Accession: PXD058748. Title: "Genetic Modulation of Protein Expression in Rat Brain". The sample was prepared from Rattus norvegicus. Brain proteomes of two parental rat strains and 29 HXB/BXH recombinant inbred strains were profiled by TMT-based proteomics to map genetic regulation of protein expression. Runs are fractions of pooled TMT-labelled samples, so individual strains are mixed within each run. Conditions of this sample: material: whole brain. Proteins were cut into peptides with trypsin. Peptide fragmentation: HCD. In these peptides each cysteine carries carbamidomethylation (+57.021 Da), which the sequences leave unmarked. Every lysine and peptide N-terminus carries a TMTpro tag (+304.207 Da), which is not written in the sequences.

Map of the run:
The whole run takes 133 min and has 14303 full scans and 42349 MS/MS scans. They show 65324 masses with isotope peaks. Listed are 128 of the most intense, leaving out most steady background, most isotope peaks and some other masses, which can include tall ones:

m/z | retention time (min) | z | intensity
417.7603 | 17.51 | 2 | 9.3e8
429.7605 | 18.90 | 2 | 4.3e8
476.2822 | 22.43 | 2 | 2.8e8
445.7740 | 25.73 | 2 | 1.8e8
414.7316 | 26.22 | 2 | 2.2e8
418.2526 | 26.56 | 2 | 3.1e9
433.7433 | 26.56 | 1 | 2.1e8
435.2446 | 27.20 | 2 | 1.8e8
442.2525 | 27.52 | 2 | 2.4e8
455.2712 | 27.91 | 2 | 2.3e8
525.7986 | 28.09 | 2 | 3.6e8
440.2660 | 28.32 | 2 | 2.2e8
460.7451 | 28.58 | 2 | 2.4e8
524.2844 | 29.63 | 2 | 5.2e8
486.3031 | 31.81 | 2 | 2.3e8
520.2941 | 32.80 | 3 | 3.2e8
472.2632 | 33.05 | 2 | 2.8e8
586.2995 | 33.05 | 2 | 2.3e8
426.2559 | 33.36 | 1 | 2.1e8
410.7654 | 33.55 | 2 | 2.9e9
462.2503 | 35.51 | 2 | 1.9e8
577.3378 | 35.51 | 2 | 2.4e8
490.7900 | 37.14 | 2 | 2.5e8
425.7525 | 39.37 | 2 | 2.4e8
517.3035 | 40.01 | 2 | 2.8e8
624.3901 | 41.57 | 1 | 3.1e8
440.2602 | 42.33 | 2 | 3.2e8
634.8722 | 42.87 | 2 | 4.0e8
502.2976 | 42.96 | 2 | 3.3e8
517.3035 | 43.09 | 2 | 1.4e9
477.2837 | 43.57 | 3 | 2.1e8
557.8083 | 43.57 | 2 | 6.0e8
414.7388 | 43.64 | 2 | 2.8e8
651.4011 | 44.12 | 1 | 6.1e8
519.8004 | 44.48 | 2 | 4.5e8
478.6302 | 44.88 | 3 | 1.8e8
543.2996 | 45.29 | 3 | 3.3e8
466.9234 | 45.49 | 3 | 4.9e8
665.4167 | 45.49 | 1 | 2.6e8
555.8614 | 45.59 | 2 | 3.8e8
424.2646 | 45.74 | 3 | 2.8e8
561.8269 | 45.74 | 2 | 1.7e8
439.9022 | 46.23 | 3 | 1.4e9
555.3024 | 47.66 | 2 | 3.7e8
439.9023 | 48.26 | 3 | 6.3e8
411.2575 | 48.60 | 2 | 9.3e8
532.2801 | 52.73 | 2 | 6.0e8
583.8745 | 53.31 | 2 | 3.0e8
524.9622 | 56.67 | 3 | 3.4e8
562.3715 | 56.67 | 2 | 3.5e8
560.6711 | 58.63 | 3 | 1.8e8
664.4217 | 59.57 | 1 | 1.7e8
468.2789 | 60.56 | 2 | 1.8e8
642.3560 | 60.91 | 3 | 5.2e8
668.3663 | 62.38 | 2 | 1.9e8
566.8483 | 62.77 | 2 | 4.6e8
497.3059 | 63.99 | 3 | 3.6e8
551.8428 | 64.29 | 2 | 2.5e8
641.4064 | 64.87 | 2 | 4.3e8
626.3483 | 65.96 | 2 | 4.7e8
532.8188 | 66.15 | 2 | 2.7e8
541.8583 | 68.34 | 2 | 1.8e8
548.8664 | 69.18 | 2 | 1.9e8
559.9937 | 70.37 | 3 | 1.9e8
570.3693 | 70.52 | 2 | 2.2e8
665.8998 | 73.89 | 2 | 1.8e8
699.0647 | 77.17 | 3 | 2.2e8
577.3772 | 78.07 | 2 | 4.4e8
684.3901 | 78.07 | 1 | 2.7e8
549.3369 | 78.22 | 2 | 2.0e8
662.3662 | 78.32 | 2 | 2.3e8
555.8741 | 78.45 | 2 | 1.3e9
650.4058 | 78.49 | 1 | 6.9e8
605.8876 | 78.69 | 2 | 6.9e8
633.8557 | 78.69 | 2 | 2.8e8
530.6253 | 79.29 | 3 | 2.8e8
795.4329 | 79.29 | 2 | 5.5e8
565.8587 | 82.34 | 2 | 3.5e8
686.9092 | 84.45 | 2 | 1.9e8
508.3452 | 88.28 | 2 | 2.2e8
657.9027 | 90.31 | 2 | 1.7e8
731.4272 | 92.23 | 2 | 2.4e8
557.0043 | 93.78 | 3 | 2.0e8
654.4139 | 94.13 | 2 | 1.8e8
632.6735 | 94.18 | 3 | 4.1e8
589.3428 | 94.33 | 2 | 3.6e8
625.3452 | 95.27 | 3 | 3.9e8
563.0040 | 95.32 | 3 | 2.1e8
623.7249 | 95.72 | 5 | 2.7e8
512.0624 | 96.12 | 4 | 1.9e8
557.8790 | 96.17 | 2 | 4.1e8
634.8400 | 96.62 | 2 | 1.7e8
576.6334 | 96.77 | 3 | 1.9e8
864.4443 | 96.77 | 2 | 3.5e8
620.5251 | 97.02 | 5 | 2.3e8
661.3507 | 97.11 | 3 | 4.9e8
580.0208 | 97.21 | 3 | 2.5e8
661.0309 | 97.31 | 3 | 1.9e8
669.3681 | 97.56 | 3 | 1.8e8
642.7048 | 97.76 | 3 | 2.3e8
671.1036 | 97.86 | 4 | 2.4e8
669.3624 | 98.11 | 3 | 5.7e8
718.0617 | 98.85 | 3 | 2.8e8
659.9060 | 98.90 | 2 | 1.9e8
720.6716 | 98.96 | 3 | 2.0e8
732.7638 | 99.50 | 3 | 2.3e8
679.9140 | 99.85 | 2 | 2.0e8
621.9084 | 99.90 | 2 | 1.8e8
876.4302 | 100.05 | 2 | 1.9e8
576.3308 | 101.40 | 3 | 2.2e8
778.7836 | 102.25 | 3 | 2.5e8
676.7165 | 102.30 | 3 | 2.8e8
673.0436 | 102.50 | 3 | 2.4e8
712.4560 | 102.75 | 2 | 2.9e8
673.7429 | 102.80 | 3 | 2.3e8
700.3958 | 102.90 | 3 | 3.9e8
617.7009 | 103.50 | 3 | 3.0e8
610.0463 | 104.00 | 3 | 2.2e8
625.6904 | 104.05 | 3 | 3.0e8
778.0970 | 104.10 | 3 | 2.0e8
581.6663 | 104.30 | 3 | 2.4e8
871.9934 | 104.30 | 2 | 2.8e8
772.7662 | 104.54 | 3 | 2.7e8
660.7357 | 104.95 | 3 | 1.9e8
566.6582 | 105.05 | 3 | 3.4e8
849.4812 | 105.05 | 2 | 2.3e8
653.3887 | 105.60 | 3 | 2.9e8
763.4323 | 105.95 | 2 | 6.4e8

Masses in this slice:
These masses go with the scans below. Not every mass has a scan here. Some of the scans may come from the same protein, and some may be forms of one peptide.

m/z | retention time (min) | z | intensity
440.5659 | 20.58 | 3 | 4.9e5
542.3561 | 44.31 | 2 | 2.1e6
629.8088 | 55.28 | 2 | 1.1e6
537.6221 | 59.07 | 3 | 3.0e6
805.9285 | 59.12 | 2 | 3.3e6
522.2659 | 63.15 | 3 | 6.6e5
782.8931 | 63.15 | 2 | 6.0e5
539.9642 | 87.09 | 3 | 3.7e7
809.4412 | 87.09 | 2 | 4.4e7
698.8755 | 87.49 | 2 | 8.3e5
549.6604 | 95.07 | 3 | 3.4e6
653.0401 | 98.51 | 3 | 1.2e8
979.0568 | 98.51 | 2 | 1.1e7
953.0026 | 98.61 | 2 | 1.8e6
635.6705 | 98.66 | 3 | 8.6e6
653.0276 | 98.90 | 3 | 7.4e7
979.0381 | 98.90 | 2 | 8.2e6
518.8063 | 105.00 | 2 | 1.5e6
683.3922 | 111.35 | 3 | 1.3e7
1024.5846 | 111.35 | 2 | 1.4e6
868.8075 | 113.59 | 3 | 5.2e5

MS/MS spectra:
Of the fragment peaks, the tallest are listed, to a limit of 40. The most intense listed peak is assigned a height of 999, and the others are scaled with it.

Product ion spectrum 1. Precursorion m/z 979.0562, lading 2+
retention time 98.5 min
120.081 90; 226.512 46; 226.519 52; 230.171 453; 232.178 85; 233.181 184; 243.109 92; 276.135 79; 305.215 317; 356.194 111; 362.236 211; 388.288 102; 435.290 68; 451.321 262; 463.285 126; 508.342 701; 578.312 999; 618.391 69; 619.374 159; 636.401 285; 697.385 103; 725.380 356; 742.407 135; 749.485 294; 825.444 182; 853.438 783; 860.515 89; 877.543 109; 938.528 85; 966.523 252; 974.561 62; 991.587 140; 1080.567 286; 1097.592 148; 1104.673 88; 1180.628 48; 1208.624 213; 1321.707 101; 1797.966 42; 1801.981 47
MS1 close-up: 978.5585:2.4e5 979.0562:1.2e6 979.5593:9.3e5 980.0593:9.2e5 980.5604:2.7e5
Possible sequences:
* GTDFQLNQLQGK	99%
Protein: Serotransferrin (Tf, P12346)
Explained peaks:
120.08 imm. F
243.11 int NQ
276.14 int FQ
305.22 cleaved tag
356.19 int QLN
362.24 b1
435.29 a2
451.32 y1
463.29 b2
508.34 y2
578.31 b3
618.39 y3-H2O
619.37 y3-NH3
636.40 y3
697.39 a4
725.38 b4
749.49 y4
825.44 a5
853.44 b5
860.52 y5-NH3
877.54 y5
938.53 a6
966.52 b6
974.56 y6-NH3
991.59 y6
1080.57 b7
1104.67 y7
1180.63 a8
1208.62 b8
1321.71 b9

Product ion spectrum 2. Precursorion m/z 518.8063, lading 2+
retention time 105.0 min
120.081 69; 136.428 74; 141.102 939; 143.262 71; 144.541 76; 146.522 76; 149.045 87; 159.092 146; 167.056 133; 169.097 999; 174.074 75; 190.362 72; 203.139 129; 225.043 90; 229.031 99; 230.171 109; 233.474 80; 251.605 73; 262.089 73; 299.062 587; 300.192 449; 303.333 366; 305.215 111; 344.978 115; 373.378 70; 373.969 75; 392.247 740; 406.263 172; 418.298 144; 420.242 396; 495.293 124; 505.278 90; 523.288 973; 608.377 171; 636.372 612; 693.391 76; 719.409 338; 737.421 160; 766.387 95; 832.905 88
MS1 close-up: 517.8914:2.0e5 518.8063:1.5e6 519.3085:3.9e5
Possible sequences:
* SMLTPAL	60%
Protein: Serine hydrolase RBBP9 (Rbbp9, O88350), if the peptide is right
Explained peaks:
141.10 int PA-CO
169.10 int PA
203.14 y2
300.19 y3
305.22 cleaved tag
392.25 b1
495.29 a2
505.28 b2-H2O
523.29 b2
608.38 a3
636.37 b3
719.41 b4-H2O
737.42 b4

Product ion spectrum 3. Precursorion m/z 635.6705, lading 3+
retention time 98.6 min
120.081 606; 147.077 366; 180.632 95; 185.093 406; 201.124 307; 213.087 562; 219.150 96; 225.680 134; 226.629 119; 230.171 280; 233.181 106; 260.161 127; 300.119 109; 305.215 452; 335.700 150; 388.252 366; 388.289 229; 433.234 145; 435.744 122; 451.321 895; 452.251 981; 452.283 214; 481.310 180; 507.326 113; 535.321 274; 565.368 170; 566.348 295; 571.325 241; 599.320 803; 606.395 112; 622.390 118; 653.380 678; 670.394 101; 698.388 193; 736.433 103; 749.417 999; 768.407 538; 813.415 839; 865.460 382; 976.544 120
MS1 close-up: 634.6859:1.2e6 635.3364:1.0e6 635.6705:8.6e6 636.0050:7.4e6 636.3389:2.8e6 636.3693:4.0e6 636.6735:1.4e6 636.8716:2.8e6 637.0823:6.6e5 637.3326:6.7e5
Possible sequences:
* M[Oxidation]FVDLNPDSDK	99%
Protein: Guanine nucleotide-binding protein G(q) subunit alpha (Gnaq, P82471) (or a close relative)
Explained peaks:
120.08 imm. F
185.09 int PD-CO
213.09 int PD
300.12 int PDS
305.22 cleaved tag
433.23 y5++
451.32 y1
452.25 b1
535.32 b2-CH4SO
566.35 y2
571.33 a2
599.32 b2
653.38 y3
670.39 a3
698.39 b3
749.42 b4-CH4SO
768.41 y4
813.42 b4
865.46 y5
976.54 b6-CH4SO

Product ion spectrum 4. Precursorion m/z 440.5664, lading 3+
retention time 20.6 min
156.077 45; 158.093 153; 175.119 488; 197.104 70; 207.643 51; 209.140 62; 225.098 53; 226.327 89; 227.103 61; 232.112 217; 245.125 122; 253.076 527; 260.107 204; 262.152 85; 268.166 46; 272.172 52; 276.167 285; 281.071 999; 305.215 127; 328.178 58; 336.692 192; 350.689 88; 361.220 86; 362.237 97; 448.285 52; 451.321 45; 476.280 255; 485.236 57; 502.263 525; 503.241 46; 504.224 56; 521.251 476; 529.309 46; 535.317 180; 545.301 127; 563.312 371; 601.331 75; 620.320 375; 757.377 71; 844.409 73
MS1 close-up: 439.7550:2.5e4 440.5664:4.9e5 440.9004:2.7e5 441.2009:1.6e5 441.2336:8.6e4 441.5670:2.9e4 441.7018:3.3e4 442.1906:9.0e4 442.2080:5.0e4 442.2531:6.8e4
Possible sequences:
* GNSHVCVSR	99%
Protein: Multiple epidermal growth factor-like domains protein 8 (Megf8, Q9QYP0)
Explained peaks:
158.09 y1-NH3
175.12 y1
197.10 int SH-CO
225.10 int SH
232.11 int VC-CO
245.13 y2-NH3
260.11 int VC
262.15 y2
305.22 cleaved tag
350.69 b4++
361.22 y3
362.24 b1
448.29 a2
476.28 b2
503.24 y4-H2O
504.22 y4-NH3
521.25 y4
535.32 a3
545.30 b3-H2O
563.31 b3
620.32 y5
757.38 y6
844.41 y7

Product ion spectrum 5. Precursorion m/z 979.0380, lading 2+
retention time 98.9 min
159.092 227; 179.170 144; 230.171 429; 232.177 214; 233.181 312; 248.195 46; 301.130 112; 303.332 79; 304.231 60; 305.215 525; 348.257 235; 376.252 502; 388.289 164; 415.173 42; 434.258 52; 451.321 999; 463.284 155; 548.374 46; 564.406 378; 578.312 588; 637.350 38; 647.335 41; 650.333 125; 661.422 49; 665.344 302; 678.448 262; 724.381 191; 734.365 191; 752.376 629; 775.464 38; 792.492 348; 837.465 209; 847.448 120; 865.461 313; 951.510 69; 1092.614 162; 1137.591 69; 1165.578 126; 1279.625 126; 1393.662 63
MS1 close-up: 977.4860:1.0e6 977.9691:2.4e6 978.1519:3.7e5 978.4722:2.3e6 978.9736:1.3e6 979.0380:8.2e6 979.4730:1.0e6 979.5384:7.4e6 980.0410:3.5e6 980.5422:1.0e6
Possible sequences:
* ASDSSINWNNLK	99%
Protein: Serotransferrin (Tf, P12346)
Explained peaks:
159.09 imm. W
301.13 int NW
305.22 cleaved tag
348.26 a1
376.25 b1
415.17 int NWN
451.32 y1
463.28 b2
564.41 y2
578.31 b3
637.35 a4
647.34 b4-H2O
661.42 y3-NH3
665.34 b4
678.45 y3
724.38 a5
734.37 b5-H2O
752.38 b5
775.46 y4-NH3
792.49 y4
837.47 a6
847.45 b6-H2O
865.46 b6
1092.61 y6
1137.59 a8
1165.58 b8
1279.63 b9
1393.66 b10

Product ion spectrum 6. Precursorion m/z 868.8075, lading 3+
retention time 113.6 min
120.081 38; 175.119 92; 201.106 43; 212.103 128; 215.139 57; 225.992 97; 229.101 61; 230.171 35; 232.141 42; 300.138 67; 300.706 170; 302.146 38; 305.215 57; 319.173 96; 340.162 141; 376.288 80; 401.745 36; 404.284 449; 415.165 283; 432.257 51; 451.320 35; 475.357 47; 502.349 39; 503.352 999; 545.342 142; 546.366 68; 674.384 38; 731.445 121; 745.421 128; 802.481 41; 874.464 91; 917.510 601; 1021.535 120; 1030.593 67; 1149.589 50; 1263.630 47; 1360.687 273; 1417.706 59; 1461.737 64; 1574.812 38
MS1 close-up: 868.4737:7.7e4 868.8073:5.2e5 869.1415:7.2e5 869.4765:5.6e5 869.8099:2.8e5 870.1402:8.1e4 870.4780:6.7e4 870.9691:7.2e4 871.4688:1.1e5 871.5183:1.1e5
Possible sequences:
* VVPMADIITPNQFEAELLSGR	99%
Protein: Pyridoxal kinase (Pdxk, O35331)
Explained peaks:
120.08 imm. F
175.12 y1
201.11 int PM-CO
212.10 int PN
215.14 int IT
229.10 int PM
232.14 y2
300.14 int PMA
302.15 y3-NH3
305.22 cleaved tag
319.17 y3
340.16 int PNQ
376.29 a1
404.28 b1
415.17 int PMAD
432.26 y4
475.36 a2
503.35 b2
545.34 y5
674.38 y6
731.45 b4
745.42 y7
802.48 b5
874.46 y8
917.51 b6
1021.54 y9
1030.59 b7
1149.59 y10
1263.63 y11
1360.69 y12
1461.74 y13
1574.81 y14

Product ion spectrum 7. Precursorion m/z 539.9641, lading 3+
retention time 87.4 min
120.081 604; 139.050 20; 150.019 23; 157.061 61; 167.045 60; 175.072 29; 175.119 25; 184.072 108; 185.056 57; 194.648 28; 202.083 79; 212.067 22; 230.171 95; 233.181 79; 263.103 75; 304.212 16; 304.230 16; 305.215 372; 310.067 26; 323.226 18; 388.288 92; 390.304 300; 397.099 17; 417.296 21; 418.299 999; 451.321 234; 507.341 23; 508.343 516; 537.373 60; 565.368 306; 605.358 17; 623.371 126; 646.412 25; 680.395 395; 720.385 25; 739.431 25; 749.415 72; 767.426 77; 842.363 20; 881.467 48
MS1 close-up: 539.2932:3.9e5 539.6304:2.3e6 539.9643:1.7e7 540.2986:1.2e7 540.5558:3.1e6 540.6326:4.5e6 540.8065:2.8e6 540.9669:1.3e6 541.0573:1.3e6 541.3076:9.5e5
Possible sequences:
* LFDSNNDGK	99%
Protein: Calbindin (Calb1, P07171)
Explained peaks:
120.08 imm. F
184.07 int SN-H2O
202.08 int SN
263.10 int FD
305.22 cleaved tag
390.30 a1
418.30 b1
451.32 y1
508.34 y2
537.37 a2
565.37 b2
605.36 y3-H2O
623.37 y3
680.40 b3
720.39 y4-NH3
739.43 a4
749.42 b4-H2O
767.43 b4
881.47 b5

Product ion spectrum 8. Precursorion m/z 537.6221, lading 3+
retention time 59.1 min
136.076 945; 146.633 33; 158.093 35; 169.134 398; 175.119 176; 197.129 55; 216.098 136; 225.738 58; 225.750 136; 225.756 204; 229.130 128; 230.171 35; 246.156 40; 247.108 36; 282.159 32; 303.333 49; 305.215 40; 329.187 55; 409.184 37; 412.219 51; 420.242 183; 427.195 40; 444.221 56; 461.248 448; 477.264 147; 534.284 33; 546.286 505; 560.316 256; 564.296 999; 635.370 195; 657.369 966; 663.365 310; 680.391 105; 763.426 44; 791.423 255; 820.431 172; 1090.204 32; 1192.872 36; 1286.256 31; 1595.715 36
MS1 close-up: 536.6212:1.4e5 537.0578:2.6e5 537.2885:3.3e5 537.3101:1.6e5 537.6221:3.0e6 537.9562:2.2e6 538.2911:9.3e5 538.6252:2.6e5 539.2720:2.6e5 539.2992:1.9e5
Possible sequences:
* DGSVQYPVSQAR	99%
Protein: Hyaluronan and proteoglycan link protein 4 (Hapln4, A0ABK0LGA2)
Explained peaks:
136.08 imm. Y
158.09 y1-NH3
169.13 int PV-CO
175.12 y1
197.13 int PV
216.10 int SQ
229.13 y2-NH3
246.16 y2
305.22 cleaved tag
329.19 y6++
412.22 int PVSQ
420.24 b1
444.22 y4-NH3
461.25 y4
477.26 b2
546.29 b3-H2O
560.32 y5
564.30 b3
635.37 a4
657.37 y6
663.37 b4
763.43 a5
791.42 b5
820.43 y7

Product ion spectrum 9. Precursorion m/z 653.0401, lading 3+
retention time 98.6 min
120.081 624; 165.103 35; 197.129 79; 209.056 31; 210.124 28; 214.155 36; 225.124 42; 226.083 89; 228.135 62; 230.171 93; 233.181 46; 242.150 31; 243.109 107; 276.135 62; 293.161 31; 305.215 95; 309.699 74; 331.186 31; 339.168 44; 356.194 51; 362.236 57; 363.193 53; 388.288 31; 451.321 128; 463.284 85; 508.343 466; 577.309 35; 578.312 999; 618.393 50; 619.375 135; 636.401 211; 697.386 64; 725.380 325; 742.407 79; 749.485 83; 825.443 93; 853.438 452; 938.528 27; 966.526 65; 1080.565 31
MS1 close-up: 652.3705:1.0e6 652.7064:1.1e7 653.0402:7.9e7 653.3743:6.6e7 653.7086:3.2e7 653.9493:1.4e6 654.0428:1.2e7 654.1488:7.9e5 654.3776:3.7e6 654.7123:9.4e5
Same neutral mass as scan 1, at another charge and at about the same time. Recurring here: scan 1's b4, b5, b6, b7, y1, y2, y3 and y4.
Possible sequences:
* GTDFQLNQLQGK	99%
Protein: Serotransferrin (Tf, P12346)
Explained peaks:
120.08 imm. F
214.16 int QL-CO
228.14 int LN
242.15 int QL
243.11 int NQ
276.14 int FQ
305.22 cleaved tag
356.19 int QLN
362.24 b1
451.32 y1
463.28 b2
508.34 y2
578.31 b3
618.39 y3-H2O
619.38 y3-NH3
636.40 y3
697.39 a4
725.38 b4
749.49 y4
825.44 a5
853.44 b5
938.53 a6
966.53 b6
1080.57 b7

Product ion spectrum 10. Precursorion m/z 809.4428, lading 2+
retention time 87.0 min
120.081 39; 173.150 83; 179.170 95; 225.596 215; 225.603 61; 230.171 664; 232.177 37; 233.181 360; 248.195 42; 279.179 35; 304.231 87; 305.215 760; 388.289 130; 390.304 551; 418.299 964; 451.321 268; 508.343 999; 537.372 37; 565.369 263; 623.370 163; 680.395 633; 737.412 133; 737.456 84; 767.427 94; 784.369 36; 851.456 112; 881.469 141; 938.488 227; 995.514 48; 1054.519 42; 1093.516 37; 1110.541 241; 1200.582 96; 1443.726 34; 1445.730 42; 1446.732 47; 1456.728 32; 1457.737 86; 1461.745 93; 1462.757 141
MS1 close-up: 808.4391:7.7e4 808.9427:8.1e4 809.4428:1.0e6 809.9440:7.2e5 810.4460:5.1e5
Same neutral mass as scan 7, in a different charge state and at about the same time. The peaks in common include that scan's b1, b2, b3, b4, b5, y1, y2 and y3.
Possible sequences:
* LFDSNNDGK	99%
Protein: Calbindin (Calb1, P07171)
Explained peaks:
120.08 imm. F
305.22 cleaved tag
390.30 a1
418.30 b1
451.32 y1
508.34 y2
537.37 a2
565.37 b2
623.37 y3
680.40 b3
737.41 y4
767.43 b4
851.46 y5
881.47 b5
938.49 y6
995.51 b6
1093.52 b7-NH3
1110.54 b7
1200.58 y8

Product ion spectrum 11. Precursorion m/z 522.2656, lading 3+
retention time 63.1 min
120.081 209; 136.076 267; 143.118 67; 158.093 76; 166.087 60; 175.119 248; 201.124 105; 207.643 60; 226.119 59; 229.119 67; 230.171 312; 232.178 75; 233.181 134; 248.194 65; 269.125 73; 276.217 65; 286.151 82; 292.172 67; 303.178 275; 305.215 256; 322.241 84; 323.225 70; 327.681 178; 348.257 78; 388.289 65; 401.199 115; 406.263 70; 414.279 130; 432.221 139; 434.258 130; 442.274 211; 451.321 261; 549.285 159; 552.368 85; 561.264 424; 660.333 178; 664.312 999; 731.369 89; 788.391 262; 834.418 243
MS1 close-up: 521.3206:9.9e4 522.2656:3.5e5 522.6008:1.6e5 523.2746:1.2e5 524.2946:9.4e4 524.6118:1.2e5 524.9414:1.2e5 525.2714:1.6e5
Possible sequences:
* EDDLGAVEEQR	99%
Protein: Oxysterol-binding protein (Osbpl11, A6IRL8)
Explained peaks:
158.09 y1-NH3
175.12 y1
201.12 int DL-CO
229.12 int DL
286.15 y2-NH3
303.18 y2
305.22 cleaved tag
406.26 a1
432.22 y3
434.26 b1
549.29 b2
561.26 y4
660.33 y5
664.31 b3
731.37 y6
788.39 y7
834.42 b5

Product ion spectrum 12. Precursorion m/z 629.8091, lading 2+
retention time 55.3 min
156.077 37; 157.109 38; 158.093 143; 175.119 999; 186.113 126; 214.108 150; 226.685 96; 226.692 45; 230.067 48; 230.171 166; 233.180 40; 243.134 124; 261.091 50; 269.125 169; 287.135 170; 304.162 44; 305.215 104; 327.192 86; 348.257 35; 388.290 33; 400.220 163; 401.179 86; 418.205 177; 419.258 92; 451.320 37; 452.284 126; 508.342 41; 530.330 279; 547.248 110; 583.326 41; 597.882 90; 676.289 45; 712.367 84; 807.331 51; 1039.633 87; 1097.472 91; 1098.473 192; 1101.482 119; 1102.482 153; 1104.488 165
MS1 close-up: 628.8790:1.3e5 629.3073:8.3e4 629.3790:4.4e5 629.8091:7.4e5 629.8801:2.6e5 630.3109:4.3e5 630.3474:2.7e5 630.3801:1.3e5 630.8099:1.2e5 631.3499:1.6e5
Possible sequences:
* FMEENER	99%
Protein: B-cell receptor-associated protein (Bcap29, Q5XIU4)
Explained peaks:
157.11 y1-H2O
158.09 y1-NH3
175.12 y1
261.09 int ME
287.14 y2-NH3
304.16 y2
305.22 cleaved tag
401.18 y3-NH3
418.21 y3
452.28 b1
547.25 y4
583.33 b2
676.29 y5
712.37 b3
807.33 y6

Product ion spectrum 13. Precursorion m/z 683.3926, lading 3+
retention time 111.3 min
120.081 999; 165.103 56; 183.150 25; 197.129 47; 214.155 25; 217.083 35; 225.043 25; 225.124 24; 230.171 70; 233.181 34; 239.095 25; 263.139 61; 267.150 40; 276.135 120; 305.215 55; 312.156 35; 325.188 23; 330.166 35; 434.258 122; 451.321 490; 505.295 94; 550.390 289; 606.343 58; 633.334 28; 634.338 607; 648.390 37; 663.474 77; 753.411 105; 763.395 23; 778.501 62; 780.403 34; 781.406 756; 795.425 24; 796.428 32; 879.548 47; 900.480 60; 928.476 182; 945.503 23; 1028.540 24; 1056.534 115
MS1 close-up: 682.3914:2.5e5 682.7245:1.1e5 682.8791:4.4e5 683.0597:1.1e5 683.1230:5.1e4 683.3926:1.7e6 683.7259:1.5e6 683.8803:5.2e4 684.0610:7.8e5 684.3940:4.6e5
Possible sequences:
* EAEFFQLTDLVK	99%
Protein: Potassium channel tetramerization domain containing 8 (Kctd8, A0ABK0LAW4)
Explained peaks:
120.08 imm. F
217.08 int TD
276.14 int FQ
305.22 cleaved tag
312.16 int LTD-H2O
330.17 int LTD
434.26 b1
451.32 y1
505.30 b2
550.39 y2
606.34 a3
634.34 b3
663.47 y3
753.41 a4
763.40 b4-H2O
778.50 y4
781.41 b4
879.55 y5
900.48 a5
928.48 b5
1028.54 a6
1056.53 b6

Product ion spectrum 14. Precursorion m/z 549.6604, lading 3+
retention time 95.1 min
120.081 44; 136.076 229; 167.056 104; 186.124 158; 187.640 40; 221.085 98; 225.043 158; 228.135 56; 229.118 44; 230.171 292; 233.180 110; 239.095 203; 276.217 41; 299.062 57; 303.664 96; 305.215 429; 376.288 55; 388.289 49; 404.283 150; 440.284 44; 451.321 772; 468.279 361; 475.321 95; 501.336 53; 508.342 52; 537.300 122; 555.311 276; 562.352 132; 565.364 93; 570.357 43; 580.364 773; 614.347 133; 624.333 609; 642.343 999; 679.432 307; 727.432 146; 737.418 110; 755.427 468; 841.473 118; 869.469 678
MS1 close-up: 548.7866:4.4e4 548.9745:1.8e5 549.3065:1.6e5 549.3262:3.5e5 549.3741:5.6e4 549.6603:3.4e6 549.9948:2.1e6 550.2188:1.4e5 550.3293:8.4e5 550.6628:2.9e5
Possible sequences:
* YSSINVVEK	99%
Protein: B-cell receptor-associated protein (Bcap29, Q5XIU4)
Explained peaks:
136.08 imm. Y
228.14 int IN
229.12 int VE
305.22 cleaved tag
440.28 a1
451.32 y1
468.28 b1
537.30 b2-H2O
555.31 b2
562.35 y2-H2O
580.36 y2
614.35 a3
624.33 b3-H2O
642.34 b3
679.43 y3
727.43 a4
737.42 b4-H2O
755.43 b4
841.47 a5
869.47 b5

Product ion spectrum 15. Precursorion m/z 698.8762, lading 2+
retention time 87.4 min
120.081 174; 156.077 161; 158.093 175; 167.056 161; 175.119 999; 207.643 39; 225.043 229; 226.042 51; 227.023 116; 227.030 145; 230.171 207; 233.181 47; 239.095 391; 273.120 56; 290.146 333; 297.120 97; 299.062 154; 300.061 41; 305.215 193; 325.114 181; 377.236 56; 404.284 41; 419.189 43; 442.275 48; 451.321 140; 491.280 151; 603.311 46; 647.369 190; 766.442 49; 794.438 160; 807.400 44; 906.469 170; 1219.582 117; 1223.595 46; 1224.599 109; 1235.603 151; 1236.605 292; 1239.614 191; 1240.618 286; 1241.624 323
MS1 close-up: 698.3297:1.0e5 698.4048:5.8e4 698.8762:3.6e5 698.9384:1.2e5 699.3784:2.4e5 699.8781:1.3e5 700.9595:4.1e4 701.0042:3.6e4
Possible sequences:
* GEVGFLAEDR	99%
Protein: DNA-binding protein SMUBP-2 (Ighmbp2, Q9EQN5)
Explained peaks:
120.08 imm. F
158.09 y1-NH3
175.12 y1
273.12 y2-NH3
290.15 y2
305.22 cleaved tag
419.19 y3
491.28 b2
603.31 y5
647.37 b4
766.44 a5
794.44 b5
807.40 y7
906.47 y8

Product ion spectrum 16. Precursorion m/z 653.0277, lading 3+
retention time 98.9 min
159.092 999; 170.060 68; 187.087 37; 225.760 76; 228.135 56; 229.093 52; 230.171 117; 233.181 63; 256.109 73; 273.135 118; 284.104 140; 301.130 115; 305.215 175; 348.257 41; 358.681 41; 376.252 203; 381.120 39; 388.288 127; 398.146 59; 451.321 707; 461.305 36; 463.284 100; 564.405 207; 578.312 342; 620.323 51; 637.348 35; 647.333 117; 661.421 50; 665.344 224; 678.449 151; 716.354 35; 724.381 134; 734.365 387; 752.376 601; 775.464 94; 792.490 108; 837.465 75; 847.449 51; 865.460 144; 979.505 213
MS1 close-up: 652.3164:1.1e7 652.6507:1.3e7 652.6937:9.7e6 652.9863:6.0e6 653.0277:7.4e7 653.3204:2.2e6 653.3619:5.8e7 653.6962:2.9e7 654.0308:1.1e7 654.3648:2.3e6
The same neutral mass as scan 5, in a different charge state and at about the same time. The peaks in common include that scan's b3, b4, b5, b6, y1, y2, y3 and y4.
Possible sequences:
* ASDSSINWNNLK	99%
Protein: Serotransferrin (Tf, P12346)
Explained peaks:
159.09 imm. W
228.14 int IN
229.09 int NN
273.14 int NW-CO
301.13 int NW
305.22 cleaved tag
348.26 a1
376.25 b1
451.32 y1
463.28 b2
564.41 y2
578.31 b3
637.35 a4
647.33 b4-H2O
661.42 y3-NH3
665.34 b4
678.45 y3
724.38 a5
734.37 b5-H2O
752.38 b5
775.46 y4-NH3
792.49 y4
837.47 a6
847.45 b6-H2O
865.46 b6
979.51 b7

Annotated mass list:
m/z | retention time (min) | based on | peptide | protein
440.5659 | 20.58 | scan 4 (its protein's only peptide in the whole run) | GNSHVCVSR | Megf8 (rests on one peptide)
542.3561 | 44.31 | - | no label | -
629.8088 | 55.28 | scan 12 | FMEENER | Bcap29
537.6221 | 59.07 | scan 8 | DGSVQYPVSQAR | Hapln4
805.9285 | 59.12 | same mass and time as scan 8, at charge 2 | DGSVQYPVSQAR | Hapln4
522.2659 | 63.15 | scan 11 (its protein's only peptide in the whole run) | EDDLGAVEEQR | Osbpl11 (rests on one peptide)
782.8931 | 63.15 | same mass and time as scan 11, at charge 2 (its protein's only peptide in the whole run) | EDDLGAVEEQR | Osbpl11 (rests on one peptide)
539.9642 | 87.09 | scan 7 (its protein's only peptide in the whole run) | LFDSNNDGK | Calb1 (rests on one peptide)
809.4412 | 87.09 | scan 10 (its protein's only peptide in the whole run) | LFDSNNDGK | Calb1 (rests on one peptide)
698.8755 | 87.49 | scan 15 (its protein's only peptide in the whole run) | GEVGFLAEDR | Ighmbp2 (rests on one peptide)
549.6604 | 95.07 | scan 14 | YSSINVVEK | Bcap29
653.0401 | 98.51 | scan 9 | GTDFQLNQLQGK | Tf
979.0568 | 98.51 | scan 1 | GTDFQLNQLQGK | Tf
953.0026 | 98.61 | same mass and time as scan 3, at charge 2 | M[Oxidation]FVDLNPDSDK | Gnaq (or a close relative)
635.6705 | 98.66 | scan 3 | M[Oxidation]FVDLNPDSDK | Gnaq (or a close relative)
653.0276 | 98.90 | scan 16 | ASDSSINWNNLK | Tf
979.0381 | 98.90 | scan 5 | ASDSSINWNNLK | Tf
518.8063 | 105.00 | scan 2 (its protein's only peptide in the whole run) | SMLTPAL (uncertain) | Rbbp9, if the peptide is right (rests on one peptide)
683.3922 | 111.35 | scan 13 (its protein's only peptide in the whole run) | EAEFFQLTDLVK | Kctd8 (rests on one peptide)
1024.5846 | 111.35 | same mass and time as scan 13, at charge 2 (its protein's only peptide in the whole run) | EAEFFQLTDLVK | Kctd8 (rests on one peptide)
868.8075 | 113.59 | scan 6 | VVPMADIITPNQFEAELLSGR | Pdxk

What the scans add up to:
- Scans 1, 5, 9 and 16: 2 peptides of Serotransferrin (Tf, P12346). These scans cover residues 123-134 and 455-466 of its 698 residues.
- Scans 12 and 14: 2 peptides of B-cell receptor-associated protein (Bcap29, Q5XIU4). These scans cover residues 73-81 and 151-157 of its 241 residues.